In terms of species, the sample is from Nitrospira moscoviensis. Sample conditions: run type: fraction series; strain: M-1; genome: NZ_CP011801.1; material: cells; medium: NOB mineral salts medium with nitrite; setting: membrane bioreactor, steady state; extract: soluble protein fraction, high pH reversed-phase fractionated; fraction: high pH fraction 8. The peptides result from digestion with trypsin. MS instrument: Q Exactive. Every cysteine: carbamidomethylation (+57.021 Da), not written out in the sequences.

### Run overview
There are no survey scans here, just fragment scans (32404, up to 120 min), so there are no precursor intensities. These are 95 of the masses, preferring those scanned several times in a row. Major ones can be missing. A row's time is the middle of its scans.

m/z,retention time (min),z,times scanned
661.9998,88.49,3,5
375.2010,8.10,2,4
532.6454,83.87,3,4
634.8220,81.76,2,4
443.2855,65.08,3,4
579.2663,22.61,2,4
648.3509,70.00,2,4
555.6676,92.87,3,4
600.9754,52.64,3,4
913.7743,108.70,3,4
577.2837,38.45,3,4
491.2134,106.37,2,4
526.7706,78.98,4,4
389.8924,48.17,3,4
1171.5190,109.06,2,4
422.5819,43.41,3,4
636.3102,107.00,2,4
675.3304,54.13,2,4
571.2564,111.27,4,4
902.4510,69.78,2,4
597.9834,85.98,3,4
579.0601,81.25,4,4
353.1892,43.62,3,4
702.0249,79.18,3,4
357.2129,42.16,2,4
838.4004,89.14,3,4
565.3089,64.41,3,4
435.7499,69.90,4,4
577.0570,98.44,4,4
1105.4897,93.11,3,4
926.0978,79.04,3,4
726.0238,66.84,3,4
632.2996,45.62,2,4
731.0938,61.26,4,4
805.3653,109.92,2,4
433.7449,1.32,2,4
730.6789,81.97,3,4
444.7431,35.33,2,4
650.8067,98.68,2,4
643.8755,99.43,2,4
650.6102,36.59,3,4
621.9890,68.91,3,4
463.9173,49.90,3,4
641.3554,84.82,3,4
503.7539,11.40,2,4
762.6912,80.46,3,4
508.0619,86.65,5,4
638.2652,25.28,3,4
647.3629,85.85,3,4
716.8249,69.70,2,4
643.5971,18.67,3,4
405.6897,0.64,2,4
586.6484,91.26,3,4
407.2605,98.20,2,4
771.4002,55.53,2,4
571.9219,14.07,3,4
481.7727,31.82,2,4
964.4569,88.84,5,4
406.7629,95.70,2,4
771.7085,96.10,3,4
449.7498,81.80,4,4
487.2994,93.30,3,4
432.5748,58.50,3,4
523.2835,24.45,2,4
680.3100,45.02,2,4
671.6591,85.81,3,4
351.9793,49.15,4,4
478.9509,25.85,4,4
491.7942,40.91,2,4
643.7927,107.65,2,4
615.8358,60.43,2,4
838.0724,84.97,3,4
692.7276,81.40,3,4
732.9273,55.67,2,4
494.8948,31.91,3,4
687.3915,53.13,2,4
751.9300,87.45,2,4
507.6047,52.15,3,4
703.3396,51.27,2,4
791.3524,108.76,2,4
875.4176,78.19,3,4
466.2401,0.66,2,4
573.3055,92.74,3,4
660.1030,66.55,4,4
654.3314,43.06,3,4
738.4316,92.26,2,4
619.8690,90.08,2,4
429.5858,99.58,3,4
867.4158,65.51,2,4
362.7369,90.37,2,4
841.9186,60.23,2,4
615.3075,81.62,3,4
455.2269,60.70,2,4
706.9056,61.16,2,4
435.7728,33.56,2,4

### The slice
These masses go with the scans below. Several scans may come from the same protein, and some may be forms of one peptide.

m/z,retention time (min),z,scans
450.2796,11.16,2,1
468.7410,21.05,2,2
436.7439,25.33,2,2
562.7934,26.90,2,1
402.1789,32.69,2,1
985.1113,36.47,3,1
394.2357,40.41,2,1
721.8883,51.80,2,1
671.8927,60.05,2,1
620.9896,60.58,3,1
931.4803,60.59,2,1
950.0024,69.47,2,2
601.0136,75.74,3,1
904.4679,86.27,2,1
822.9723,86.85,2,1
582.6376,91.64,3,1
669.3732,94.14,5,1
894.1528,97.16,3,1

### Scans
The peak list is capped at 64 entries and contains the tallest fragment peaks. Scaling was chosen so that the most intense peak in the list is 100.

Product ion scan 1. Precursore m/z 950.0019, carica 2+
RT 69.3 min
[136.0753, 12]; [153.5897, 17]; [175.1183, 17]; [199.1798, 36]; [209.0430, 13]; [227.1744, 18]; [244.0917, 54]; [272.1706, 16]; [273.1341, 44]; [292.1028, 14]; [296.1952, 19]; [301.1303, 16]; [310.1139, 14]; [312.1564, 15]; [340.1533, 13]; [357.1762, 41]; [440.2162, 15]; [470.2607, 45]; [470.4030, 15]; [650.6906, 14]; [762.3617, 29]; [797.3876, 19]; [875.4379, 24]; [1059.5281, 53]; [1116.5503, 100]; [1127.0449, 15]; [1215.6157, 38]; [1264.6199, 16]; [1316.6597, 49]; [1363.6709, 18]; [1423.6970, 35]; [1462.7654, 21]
Interpreted peaks: 762.3617: y7 | 875.4379: y8 | 1059.5281: y10 | 1116.5503: y11 | 1215.6157: y12 | 1316.6597: y13 | 227.1744: b2 | 470.2607: b4 | 199.1798: a2 | 244.0917: internal QD | 357.1762: internal IQD
ID: IIQDLTVGPSLGQDSIDK (90%)
From: Protein translocase subunit SecD (secD, A0A0K2GGE0)

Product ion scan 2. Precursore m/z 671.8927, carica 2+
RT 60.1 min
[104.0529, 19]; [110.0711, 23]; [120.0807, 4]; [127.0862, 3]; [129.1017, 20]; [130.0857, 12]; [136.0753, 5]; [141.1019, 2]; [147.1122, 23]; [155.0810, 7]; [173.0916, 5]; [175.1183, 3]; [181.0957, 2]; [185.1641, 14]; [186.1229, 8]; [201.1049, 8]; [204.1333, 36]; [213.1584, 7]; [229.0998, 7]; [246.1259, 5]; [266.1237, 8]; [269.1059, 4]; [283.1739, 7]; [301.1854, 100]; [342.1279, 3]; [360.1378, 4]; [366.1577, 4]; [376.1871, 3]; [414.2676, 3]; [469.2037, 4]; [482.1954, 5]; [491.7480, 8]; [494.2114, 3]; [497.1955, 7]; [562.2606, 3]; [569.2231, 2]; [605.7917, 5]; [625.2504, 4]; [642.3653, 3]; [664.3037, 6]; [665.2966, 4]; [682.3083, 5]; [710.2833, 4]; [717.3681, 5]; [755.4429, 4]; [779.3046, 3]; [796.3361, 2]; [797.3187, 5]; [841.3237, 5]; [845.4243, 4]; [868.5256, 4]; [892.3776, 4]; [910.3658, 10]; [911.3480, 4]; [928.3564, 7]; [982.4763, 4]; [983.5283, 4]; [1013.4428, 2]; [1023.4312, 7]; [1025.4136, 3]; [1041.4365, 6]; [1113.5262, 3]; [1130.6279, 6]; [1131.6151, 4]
Interpreted peaks: 147.1122: y1 | 642.3653: y5 | 755.4429: y6 | 868.5256: y7 | 1130.6279: y9 | 213.1584: b2 | 129.1017: y1-H2O | 130.0857: y1-NH3 | 185.1641: a2 | 120.0807: imm. F
ID: VIFDLLNQRPK (99%)
From: Protein translocase subunit SecD (secD, A0A0K2GGE0)

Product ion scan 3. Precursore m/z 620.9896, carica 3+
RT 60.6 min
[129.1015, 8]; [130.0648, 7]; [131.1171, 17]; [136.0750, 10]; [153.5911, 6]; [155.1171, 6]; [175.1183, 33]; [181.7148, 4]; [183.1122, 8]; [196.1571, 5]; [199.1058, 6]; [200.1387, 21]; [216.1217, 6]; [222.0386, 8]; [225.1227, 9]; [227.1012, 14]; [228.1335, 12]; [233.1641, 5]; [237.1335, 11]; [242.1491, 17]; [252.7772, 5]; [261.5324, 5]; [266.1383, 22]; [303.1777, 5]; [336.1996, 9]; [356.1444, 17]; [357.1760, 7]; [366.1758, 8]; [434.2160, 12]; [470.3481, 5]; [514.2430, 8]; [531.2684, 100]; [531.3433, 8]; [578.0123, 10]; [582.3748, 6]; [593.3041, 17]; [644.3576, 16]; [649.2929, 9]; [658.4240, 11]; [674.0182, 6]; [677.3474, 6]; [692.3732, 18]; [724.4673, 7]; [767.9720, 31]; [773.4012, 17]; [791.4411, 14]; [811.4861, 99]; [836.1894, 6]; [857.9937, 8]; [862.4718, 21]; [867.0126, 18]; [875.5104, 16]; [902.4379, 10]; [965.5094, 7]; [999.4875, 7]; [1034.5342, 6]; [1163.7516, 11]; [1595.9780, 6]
Interpreted peaks: 175.1183: y1 | 303.1777: y2 | 434.2160: y3 | 531.2684: y4 | 266.1383: y4(2+) | 644.3576: y5 | 773.4012: y6 | 902.4379: y7 | 999.4875: y8 | 228.1335: b2 | 357.1760: b3 | 593.3041: b5 | 692.3732: b6 | 791.4411: b7 | 862.4718: b8 | 514.2430: y4-NH3 | 200.1387: a2 | 199.1058: internal PE-CO | 227.1012: internal PE | 237.1335: internal VH | 336.1996: internal VHV | 356.1444: internal PEE | 366.1758: internal EVH
ID: NLEVHVVAPEEIPMQR (99%)
From: Ferredoxin--NAD(+) reductase (NITMOv2_1384, A0A0K2GA10)

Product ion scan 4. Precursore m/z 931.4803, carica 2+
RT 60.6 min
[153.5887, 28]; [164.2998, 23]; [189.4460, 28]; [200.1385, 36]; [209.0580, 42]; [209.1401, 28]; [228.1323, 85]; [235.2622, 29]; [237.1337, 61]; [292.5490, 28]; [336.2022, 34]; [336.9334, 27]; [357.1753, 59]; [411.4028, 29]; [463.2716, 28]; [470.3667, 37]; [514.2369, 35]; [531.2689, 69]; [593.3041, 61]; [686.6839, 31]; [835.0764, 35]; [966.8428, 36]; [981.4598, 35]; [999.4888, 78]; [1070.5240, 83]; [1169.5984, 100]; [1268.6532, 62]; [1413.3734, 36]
Interpreted peaks: 531.2689: y4 | 999.4888: y8 | 1070.5240: y9 | 1169.5984: y10 | 1268.6532: y11 | 228.1323: b2 | 357.1753: b3 | 593.3041: b5 | 514.2369: y4-NH3 | 200.1385: a2 | 209.1401: internal VH-CO | 237.1337: internal VH | 336.2022: internal VHV
ID: NLEVHVVAPEEIPMQR with an M+1 precursor (90%)
From: Ferredoxin--NAD(+) reductase (NITMOv2_1384, A0A0K2GA10)

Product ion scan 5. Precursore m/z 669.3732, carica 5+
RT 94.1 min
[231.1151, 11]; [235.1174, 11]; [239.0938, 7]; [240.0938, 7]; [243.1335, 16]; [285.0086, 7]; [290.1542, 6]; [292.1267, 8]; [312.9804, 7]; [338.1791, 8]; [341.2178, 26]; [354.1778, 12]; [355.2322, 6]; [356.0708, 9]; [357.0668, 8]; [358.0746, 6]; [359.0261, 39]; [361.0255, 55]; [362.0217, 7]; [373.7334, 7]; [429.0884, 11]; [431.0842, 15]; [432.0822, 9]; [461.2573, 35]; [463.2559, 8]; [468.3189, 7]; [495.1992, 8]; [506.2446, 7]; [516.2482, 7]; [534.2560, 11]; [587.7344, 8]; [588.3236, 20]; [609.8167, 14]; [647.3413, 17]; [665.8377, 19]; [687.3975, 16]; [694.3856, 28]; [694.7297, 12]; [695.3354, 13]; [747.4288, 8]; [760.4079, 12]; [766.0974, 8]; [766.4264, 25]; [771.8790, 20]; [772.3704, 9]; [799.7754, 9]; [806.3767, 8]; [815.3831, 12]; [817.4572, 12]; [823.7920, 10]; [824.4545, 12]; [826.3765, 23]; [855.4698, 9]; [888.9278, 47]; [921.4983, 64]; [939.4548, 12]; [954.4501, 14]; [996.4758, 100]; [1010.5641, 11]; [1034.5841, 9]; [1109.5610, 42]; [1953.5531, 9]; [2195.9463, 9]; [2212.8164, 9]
Interpreted peaks: 588.3236: y4 | 687.3975: y5 | 824.4545: y6 | 921.4983: y7 | 461.2573: y7(2+) | 1034.5841: y8 | 694.3856: y12(2+) | 463.2559: y12(3+) | 766.0974: y21(3+) | 799.7754: y22(3+) | 243.1335: b2 | 534.2560: b5 | 647.3413: b6 | 516.2482: b5-H2O | 292.1267: internal YGA | 354.1778: internal PGAQ | 355.2322: internal GALL | 766.4264: y21(3+) M+1
ID: LEYGALLLATGASPIRLDVPGAQLPHVHYLR with an M+2 precursor (90%)
From: Ferredoxin--NAD(+) reductase (NITMOv2_1384, A0A0K2GA10)

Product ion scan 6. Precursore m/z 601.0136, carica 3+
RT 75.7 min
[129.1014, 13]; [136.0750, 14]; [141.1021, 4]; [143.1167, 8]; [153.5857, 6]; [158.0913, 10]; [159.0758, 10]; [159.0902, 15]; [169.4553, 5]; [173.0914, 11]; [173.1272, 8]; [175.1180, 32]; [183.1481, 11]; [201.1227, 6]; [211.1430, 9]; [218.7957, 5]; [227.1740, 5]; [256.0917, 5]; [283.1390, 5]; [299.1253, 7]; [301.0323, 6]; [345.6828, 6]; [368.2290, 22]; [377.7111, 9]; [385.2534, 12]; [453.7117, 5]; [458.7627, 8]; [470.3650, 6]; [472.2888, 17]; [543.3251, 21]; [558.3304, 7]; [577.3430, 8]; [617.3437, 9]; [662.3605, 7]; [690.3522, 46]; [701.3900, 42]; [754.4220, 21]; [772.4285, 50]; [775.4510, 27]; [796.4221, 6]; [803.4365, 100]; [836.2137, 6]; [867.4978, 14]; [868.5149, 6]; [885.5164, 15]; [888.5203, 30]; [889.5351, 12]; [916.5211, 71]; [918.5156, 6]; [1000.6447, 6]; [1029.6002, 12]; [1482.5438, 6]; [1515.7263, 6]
Interpreted peaks: 175.1180: y1 | 385.2534: y3 | 472.2888: y4 | 543.3251: y5 | 701.3900: y7 | 772.4285: y8 | 885.5164: y9 | 690.3522: b6 | 345.6828: b6(2+) | 803.4365: b7 | 916.5211: b8 | 458.7627: b8(2+) | 1029.6002: b9 | 158.0913: y1-NH3 | 368.2290: y3-NH3 | 754.4220: y8-H2O | 377.7111: y8-H2O(2+) | 867.4978: y9-H2O | 662.3605: a6 | 888.5203: a8 | 159.0758: internal TG | 173.0914: internal AT | 183.1481: internal PI-CO | 211.1430: internal PI | 227.1740: internal LL | 136.0750: imm. Y
ID: RLEYGALLLATGASPIR (99%)
From: Ferredoxin--NAD(+) reductase (NITMOv2_1384, A0A0K2GA10)

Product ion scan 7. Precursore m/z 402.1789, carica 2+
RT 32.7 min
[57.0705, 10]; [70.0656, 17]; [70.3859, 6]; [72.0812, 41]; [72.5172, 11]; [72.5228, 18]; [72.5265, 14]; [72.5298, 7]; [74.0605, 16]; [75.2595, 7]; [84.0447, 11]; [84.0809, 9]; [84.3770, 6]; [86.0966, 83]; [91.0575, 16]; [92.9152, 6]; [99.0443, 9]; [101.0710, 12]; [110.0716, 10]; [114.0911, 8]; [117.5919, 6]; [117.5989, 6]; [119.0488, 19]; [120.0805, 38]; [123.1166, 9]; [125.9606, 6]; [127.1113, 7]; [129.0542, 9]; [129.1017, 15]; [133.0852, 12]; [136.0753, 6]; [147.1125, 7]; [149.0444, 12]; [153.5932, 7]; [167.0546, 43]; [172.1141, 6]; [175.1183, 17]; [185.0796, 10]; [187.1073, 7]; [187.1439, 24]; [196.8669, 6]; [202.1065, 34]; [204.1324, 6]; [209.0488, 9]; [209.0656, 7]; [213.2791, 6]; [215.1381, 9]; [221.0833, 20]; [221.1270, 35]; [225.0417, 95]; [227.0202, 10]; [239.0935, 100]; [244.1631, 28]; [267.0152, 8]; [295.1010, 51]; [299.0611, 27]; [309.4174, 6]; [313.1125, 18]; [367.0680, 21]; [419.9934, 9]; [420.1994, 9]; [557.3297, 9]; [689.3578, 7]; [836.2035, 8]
Interpreted peaks: nothing assigned
ID: no reliable match

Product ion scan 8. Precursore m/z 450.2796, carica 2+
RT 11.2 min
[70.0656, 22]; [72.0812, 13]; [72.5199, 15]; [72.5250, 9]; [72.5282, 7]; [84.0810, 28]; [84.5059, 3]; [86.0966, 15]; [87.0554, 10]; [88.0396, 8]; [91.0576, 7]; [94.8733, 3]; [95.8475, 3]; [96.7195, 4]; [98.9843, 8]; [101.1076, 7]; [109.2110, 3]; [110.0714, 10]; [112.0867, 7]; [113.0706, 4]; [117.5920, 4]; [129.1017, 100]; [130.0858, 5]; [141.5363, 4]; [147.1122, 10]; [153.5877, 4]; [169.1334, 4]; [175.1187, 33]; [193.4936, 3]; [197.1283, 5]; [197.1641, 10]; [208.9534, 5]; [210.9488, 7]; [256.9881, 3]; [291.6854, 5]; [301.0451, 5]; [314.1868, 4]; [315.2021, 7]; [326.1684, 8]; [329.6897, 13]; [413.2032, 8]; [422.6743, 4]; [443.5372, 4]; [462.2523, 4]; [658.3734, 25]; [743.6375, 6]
Interpreted peaks: 147.1122: y1 | 462.2523: y4 | 658.3734: y6 | 329.6897: y6(2+) | 129.1017: y1-H2O | 130.0858: y1-NH3 | 315.2021: y3-H2O | 101.1076: a1 | 326.1684: internal PVE | 413.2032: internal PVES | 70.0656: imm. P | 72.0812: imm. V | 84.0810: imm. K-NH3 | 86.0966: imm. L/I
ID: KIPVESVK (90%)
From: Protein translocase subunit SecD (secD, A0A0K2GGE0)

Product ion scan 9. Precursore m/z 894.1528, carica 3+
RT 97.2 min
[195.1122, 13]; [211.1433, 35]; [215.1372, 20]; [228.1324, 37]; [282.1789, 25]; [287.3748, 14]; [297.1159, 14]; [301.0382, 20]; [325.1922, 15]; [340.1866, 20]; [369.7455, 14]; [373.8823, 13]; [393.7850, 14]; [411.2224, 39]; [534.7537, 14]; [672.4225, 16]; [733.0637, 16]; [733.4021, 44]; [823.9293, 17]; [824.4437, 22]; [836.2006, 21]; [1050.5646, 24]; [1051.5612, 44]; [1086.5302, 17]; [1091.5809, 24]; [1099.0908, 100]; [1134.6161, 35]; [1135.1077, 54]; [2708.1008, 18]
Interpreted peaks: 823.9293: y17(2+) | 1050.5646: y22(2+) | 1099.0908: y23(2+) | 1134.6161: y24(2+) | 282.1789: b3 | 411.2224: b4 | 340.1866: internal PLE
ID: APLEAPPASVVIVGGGAAGFAAAEMLRR with an M+2 precursor (60%)
From: Ferredoxin--NAD(+) reductase (NITMOv2_1384, A0A0K2GA10), if the peptide is right

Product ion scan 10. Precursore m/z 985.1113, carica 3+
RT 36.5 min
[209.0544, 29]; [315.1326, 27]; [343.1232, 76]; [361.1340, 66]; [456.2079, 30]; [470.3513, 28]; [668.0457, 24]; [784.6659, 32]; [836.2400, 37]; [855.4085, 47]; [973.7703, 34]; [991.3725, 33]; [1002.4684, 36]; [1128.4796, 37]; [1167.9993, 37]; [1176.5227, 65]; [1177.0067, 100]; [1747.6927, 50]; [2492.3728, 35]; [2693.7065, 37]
Interpreted peaks: nothing assigned
ID: unidentified

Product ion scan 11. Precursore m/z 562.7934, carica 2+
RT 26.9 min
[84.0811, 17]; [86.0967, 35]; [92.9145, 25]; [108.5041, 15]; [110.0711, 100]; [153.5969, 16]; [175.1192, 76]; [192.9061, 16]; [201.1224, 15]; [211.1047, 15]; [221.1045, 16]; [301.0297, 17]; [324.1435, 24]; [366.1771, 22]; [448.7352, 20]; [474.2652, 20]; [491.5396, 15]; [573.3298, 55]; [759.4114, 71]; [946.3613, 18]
Interpreted peaks: 175.1192: y1 | 474.2652: y4 | 573.3298: y5 | 759.4114: y6 | 448.7352: y7(2+) | 366.1771: b3 | 211.1047: b2-H2O | 201.1224: a2 | 324.1435: internal HW | 110.0711: imm. H
ID: VEHWVVAER (99%)
From: Ferredoxin--NAD(+) reductase (NITMOv2_1384, A0A0K2GA10)

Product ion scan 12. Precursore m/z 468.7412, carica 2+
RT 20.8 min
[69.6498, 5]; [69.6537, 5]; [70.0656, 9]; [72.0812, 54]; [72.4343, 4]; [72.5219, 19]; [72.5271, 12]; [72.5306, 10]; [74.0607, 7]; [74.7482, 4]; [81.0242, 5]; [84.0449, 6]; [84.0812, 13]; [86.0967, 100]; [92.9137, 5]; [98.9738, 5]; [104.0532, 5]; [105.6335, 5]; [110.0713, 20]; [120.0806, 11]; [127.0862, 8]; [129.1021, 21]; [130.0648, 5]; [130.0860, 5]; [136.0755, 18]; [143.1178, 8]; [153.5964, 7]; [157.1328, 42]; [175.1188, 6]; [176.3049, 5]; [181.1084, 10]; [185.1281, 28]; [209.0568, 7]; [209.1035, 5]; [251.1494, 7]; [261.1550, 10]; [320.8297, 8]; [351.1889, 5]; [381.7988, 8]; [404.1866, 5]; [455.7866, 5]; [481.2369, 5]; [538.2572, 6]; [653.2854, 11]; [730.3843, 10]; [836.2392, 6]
Interpreted peaks: 261.1550: y2 | 481.2369: y4 | 538.2572: y5 | 653.2854: y6 | 185.1281: b2 | 129.1021: y1-H2O | 130.0860: y1-NH3 | 157.1328: a2 | 72.0812: imm. V | 84.0812: imm. K-NH3 | 86.0967: imm. L/I | 136.0755: imm. Y
ID: LAVDGGYNK (99%)
From: Protein translocase subunit SecD (secD, A0A0K2GGE0)

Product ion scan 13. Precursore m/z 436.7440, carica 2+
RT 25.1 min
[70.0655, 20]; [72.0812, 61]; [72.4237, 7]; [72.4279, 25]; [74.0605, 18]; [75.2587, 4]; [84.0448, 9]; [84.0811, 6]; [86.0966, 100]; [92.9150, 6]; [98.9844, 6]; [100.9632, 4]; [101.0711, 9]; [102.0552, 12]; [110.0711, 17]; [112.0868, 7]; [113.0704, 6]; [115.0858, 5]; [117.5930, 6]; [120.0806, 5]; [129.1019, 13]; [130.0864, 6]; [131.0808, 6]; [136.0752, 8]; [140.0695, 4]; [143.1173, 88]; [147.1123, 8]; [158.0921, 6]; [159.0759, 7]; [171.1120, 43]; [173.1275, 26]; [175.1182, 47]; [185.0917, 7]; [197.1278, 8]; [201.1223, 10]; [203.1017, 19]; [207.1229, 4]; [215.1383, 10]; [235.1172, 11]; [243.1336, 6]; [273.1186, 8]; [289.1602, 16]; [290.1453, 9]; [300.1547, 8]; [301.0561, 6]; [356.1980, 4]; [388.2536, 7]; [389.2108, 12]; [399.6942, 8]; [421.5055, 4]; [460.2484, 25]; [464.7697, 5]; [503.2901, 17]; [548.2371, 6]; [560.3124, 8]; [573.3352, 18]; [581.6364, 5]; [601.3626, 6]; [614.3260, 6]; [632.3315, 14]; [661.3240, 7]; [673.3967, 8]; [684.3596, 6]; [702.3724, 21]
Interpreted peaks: 175.1182: y1 | 290.1453: y2 | 389.2108: y3 | 460.2484: y4 | 573.3352: y5 | 702.3724: y6 | 171.1120: b2 | 300.1547: b3 | 158.0921: y1-NH3 | 273.1186: y2-NH3 | 684.3596: y6-H2O | 143.1173: a2 | 215.1383: internal EI-CO | 243.1336: internal EI | 72.0812: imm. V | 84.0448: imm. E-H2O | 86.0966: imm. L/I | 102.0552: imm. E | 112.0868: imm. R-NH3
ID: AVEIAVDR (99%)
From: Protein translocase subunit SecD (secD, A0A0K2GGE0)

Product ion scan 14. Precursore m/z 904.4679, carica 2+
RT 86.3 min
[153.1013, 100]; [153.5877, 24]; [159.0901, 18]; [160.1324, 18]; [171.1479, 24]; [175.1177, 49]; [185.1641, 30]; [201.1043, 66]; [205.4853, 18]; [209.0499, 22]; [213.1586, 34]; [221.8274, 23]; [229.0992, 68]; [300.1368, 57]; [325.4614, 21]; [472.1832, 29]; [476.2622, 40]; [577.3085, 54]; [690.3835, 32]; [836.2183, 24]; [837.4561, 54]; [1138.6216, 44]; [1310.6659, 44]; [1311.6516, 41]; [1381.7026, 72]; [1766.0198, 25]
Interpreted peaks: 175.1177: y1 | 476.2622: y4 | 577.3085: y5 | 690.3835: y6 | 837.4561: y7 | 1138.6216: y10 | 1310.6659: y12 | 1381.7026: y13 | 171.1479: a2 | 201.1043: internal PM-CO | 229.0992: internal PM | 300.1368: internal PMA | 472.1832: internal PMAGD
ID: VVPMAGDSTLFITPGFR (99%)
From: S-adenosylmethionine:tRNA ribosyltransferase-isomerase (queA, A0A0K2G8N3)

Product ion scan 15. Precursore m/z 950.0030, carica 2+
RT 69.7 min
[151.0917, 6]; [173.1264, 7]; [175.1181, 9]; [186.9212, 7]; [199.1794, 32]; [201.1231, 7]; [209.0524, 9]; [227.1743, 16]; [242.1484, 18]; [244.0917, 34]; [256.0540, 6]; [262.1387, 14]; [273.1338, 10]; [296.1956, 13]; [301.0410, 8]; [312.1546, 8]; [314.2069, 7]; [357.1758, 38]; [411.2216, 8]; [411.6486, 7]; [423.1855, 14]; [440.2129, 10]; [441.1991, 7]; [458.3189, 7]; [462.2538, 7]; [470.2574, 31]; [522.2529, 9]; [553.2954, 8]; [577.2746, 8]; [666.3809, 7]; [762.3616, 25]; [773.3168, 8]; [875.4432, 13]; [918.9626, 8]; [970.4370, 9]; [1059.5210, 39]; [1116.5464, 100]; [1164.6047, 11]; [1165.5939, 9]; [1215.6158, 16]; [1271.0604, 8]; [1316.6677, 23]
The same precursor as scan 1 and at about the same time. The peaks in common include that scan's b2, b4, y7, y8, y10, y11, y12 and y13.
Interpreted peaks: 262.1387: y2 | 462.2538: y4 | 577.2746: y5 | 762.3616: y7 | 875.4432: y8 | 1059.5210: y10 | 1116.5464: y11 | 1215.6158: y12 | 1316.6677: y13 | 227.1743: b2 | 470.2574: b4 | 666.3809: b6-H2O | 199.1794: a2 | 173.1264: internal TV-CO | 201.1231: internal TV | 242.1484: internal IQ | 244.0917: internal QD | 296.1956: internal LTV-H2O | 314.2069: internal LTV | 357.1758: internal IQD
ID: IIQDLTVGPSLGQDSIDK (99%)
From: Protein translocase subunit SecD (secD, A0A0K2GGE0)

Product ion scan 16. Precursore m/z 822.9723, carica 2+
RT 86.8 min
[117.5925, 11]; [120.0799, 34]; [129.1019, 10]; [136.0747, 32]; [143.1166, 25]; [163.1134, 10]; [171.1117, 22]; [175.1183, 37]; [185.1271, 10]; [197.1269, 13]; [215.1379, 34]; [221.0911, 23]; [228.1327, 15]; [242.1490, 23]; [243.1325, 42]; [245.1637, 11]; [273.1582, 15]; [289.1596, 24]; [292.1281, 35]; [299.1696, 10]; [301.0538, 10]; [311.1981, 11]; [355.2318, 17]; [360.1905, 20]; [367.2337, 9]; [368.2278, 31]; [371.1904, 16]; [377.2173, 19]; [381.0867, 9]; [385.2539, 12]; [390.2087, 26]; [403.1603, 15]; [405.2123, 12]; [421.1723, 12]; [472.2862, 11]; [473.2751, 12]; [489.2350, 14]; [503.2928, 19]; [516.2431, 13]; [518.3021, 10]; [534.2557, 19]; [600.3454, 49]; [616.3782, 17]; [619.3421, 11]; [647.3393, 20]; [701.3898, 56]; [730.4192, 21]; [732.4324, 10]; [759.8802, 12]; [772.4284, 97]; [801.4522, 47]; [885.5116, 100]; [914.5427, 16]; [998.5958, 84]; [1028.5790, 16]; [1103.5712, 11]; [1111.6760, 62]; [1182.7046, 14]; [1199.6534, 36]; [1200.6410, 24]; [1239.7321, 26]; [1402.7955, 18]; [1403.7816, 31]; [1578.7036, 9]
Against scan 6, the neutral mass is about 156.09 Da lighter. Recurring here: that scan's y1, y3, y4, y7, y8 and y9. Shifted by that mass: scan 6's b6 to 534.2557 (b5 here), b7 to 647.3393 (b6 here).
Interpreted peaks: 175.1183: y1 | 385.2539: y3 | 472.2862: y4 | 600.3454: y6 | 701.3898: y7 | 772.4284: y8 | 885.5116: y9 | 998.5958: y10 | 1111.6760: y11 | 1182.7046: y12 | 1239.7321: y13 | 1402.7955: y14 | 243.1325: b2 | 534.2557: b5 | 647.3393: b6 | 368.2278: y3-NH3 | 516.2431: b5-H2O | 215.1379: a2 | 619.3421: a6 | 185.1271: internal AL | 221.0911: internal YG | 292.1281: internal YGA | 355.2318: internal GALL | 405.2123: internal YGAL | 421.1723: internal EYGA | 136.0747: imm. Y
ID: LEYGALLLATGASPIR (90%)
From: Ferredoxin--NAD(+) reductase (NITMOv2_1384, A0A0K2GA10)
Likely also present: AVAGFGNNLANILTGGR, charge 2, m/z 822.94; its peaks: 171.1117: b2 | 242.1490: b3 | 289.1596: y3 | 299.1696: b4 | 390.2087: y4 | 503.2928: y5 | 616.3782: y6 | 730.4192: y7 | 801.4522: y8 | 914.5427: y9 | 1028.5790: y10

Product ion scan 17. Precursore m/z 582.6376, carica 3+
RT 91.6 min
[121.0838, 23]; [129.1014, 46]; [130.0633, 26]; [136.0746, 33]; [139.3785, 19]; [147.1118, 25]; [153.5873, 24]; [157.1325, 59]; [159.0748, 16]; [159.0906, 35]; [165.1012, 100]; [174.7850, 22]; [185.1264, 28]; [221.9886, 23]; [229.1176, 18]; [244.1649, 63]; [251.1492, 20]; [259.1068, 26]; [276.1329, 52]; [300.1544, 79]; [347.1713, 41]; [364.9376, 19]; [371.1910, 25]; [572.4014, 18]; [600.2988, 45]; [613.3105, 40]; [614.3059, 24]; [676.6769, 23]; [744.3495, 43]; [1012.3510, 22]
Interpreted peaks: 147.1118: y1 | 244.1649: y2 | 276.1329: b2 | 347.1713: b3 | 129.1014: y1-H2O | 259.1068: b2-NH3
ID: FQAIDALMTNFHLPK (85%)
From: S-adenosylmethionine:tRNA ribosyltransferase-isomerase (queA, A0A0K2G8N3)

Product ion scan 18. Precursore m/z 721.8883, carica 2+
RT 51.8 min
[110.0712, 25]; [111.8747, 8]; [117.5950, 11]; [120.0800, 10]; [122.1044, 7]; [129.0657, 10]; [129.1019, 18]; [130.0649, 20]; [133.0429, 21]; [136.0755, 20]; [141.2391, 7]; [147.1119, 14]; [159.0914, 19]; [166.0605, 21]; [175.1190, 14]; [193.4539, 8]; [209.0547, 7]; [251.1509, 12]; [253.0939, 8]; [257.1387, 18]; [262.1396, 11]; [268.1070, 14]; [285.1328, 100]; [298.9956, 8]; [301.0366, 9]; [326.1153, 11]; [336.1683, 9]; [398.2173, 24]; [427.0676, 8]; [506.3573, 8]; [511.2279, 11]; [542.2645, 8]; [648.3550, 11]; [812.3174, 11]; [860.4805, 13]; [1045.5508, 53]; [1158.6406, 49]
Interpreted peaks: 175.1190: y1 | 860.4805: y8 | 1045.5508: y10 | 1158.6406: y11 | 648.3550: y12(2+) | 285.1328: b2 | 398.2173: b3 | 257.1387: a2 | 251.1509: internal HL | 110.0712: imm. H | 120.0800: imm. F
ID: FHLGQTVATIAER (90%)
From: Ferredoxin--NAD(+) reductase (NITMOv2_1384, A0A0K2GA10)

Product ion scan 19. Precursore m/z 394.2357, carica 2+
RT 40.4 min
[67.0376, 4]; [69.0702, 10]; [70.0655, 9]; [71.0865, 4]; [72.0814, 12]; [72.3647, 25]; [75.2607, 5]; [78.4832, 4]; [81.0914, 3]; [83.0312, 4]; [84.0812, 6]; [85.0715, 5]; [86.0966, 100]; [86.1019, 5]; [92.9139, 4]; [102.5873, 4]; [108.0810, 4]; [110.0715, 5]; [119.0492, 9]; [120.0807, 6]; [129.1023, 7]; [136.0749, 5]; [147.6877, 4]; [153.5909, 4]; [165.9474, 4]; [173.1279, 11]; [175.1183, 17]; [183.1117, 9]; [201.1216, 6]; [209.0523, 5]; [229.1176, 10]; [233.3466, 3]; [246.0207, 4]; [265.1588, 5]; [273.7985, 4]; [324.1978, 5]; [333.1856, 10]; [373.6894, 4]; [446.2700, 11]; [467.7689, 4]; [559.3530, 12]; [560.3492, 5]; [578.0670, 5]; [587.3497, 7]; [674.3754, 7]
Interpreted peaks: 175.1183: y1 | 333.1856: y3 | 446.2700: y4 | 559.3530: y5 | 674.3754: y6 | 229.1176: b2 | 201.1216: a2 | 86.0966: imm. L/I
ID: IDLLTGR (99%)
From: Ferredoxin--NAD(+) reductase (NITMOv2_1384, A0A0K2GA10)

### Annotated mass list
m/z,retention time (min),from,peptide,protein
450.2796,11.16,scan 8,KIPVESVK,secD
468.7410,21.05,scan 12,LAVDGGYNK,secD
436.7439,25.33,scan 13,AVEIAVDR,secD
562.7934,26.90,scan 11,VEHWVVAER,Ferredoxin--NAD(+) reductase (A0A0K2GA10)
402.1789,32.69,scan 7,unknown,-
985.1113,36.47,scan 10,unknown,-
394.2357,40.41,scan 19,IDLLTGR,Ferredoxin--NAD(+) reductase (A0A0K2GA10)
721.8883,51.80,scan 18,FHLGQTVATIAER,Ferredoxin--NAD(+) reductase (A0A0K2GA10)
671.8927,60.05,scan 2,VIFDLLNQRPK,secD
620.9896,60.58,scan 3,NLEVHVVAPEEIPMQR,Ferredoxin--NAD(+) reductase (A0A0K2GA10)
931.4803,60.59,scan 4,NLEVHVVAPEEIPMQR with an M+1 precursor,Ferredoxin--NAD(+) reductase (A0A0K2GA10)
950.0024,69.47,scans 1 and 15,IIQDLTVGPSLGQDSIDK,secD
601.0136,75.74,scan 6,RLEYGALLLATGASPIR,Ferredoxin--NAD(+) reductase (A0A0K2GA10)
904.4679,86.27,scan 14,VVPMAGDSTLFITPGFR,queA
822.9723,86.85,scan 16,LEYGALLLATGASPIR,Ferredoxin--NAD(+) reductase (A0A0K2GA10)
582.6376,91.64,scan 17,FQAIDALMTNFHLPK,queA
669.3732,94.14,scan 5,LEYGALLLATGASPIRLDVPGAQLPHVHYLR with an M+2 precursor,Ferredoxin--NAD(+) reductase (A0A0K2GA10)
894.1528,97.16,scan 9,APLEAPPASVVIVGGGAAGFAAAEMLRR with an M+2 precursor (uncertain),"Ferredoxin--NAD(+) reductase (A0A0K2GA10), if the peptide is right"

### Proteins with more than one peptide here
- Scans 1, 2, 8, 12, 13 and 15: 5 peptides of Protein translocase subunit SecD (secD, A0A0K2GGE0). These scans cover residues 67-74, 87-94, 368-385, 472-480 and 531-541 of its 547 residues.
- Scans 3, 4, 5, 6, 11, 16, 18 and 19: 7 peptides of Ferredoxin--NAD(+) reductase (NITMOv2_1384, A0A0K2GA10). These scans cover residues 199-205, 224-255, 293-308, 329-341 and 413-421 of its 519 residues. Scan 9 may belong here too.
- Scans 14 and 17: 2 peptides of S-adenosylmethionine:tRNA ribosyltransferase-isomerase (queA, A0A0K2G8N3). These scans cover residues 268-299 of its 339 residues.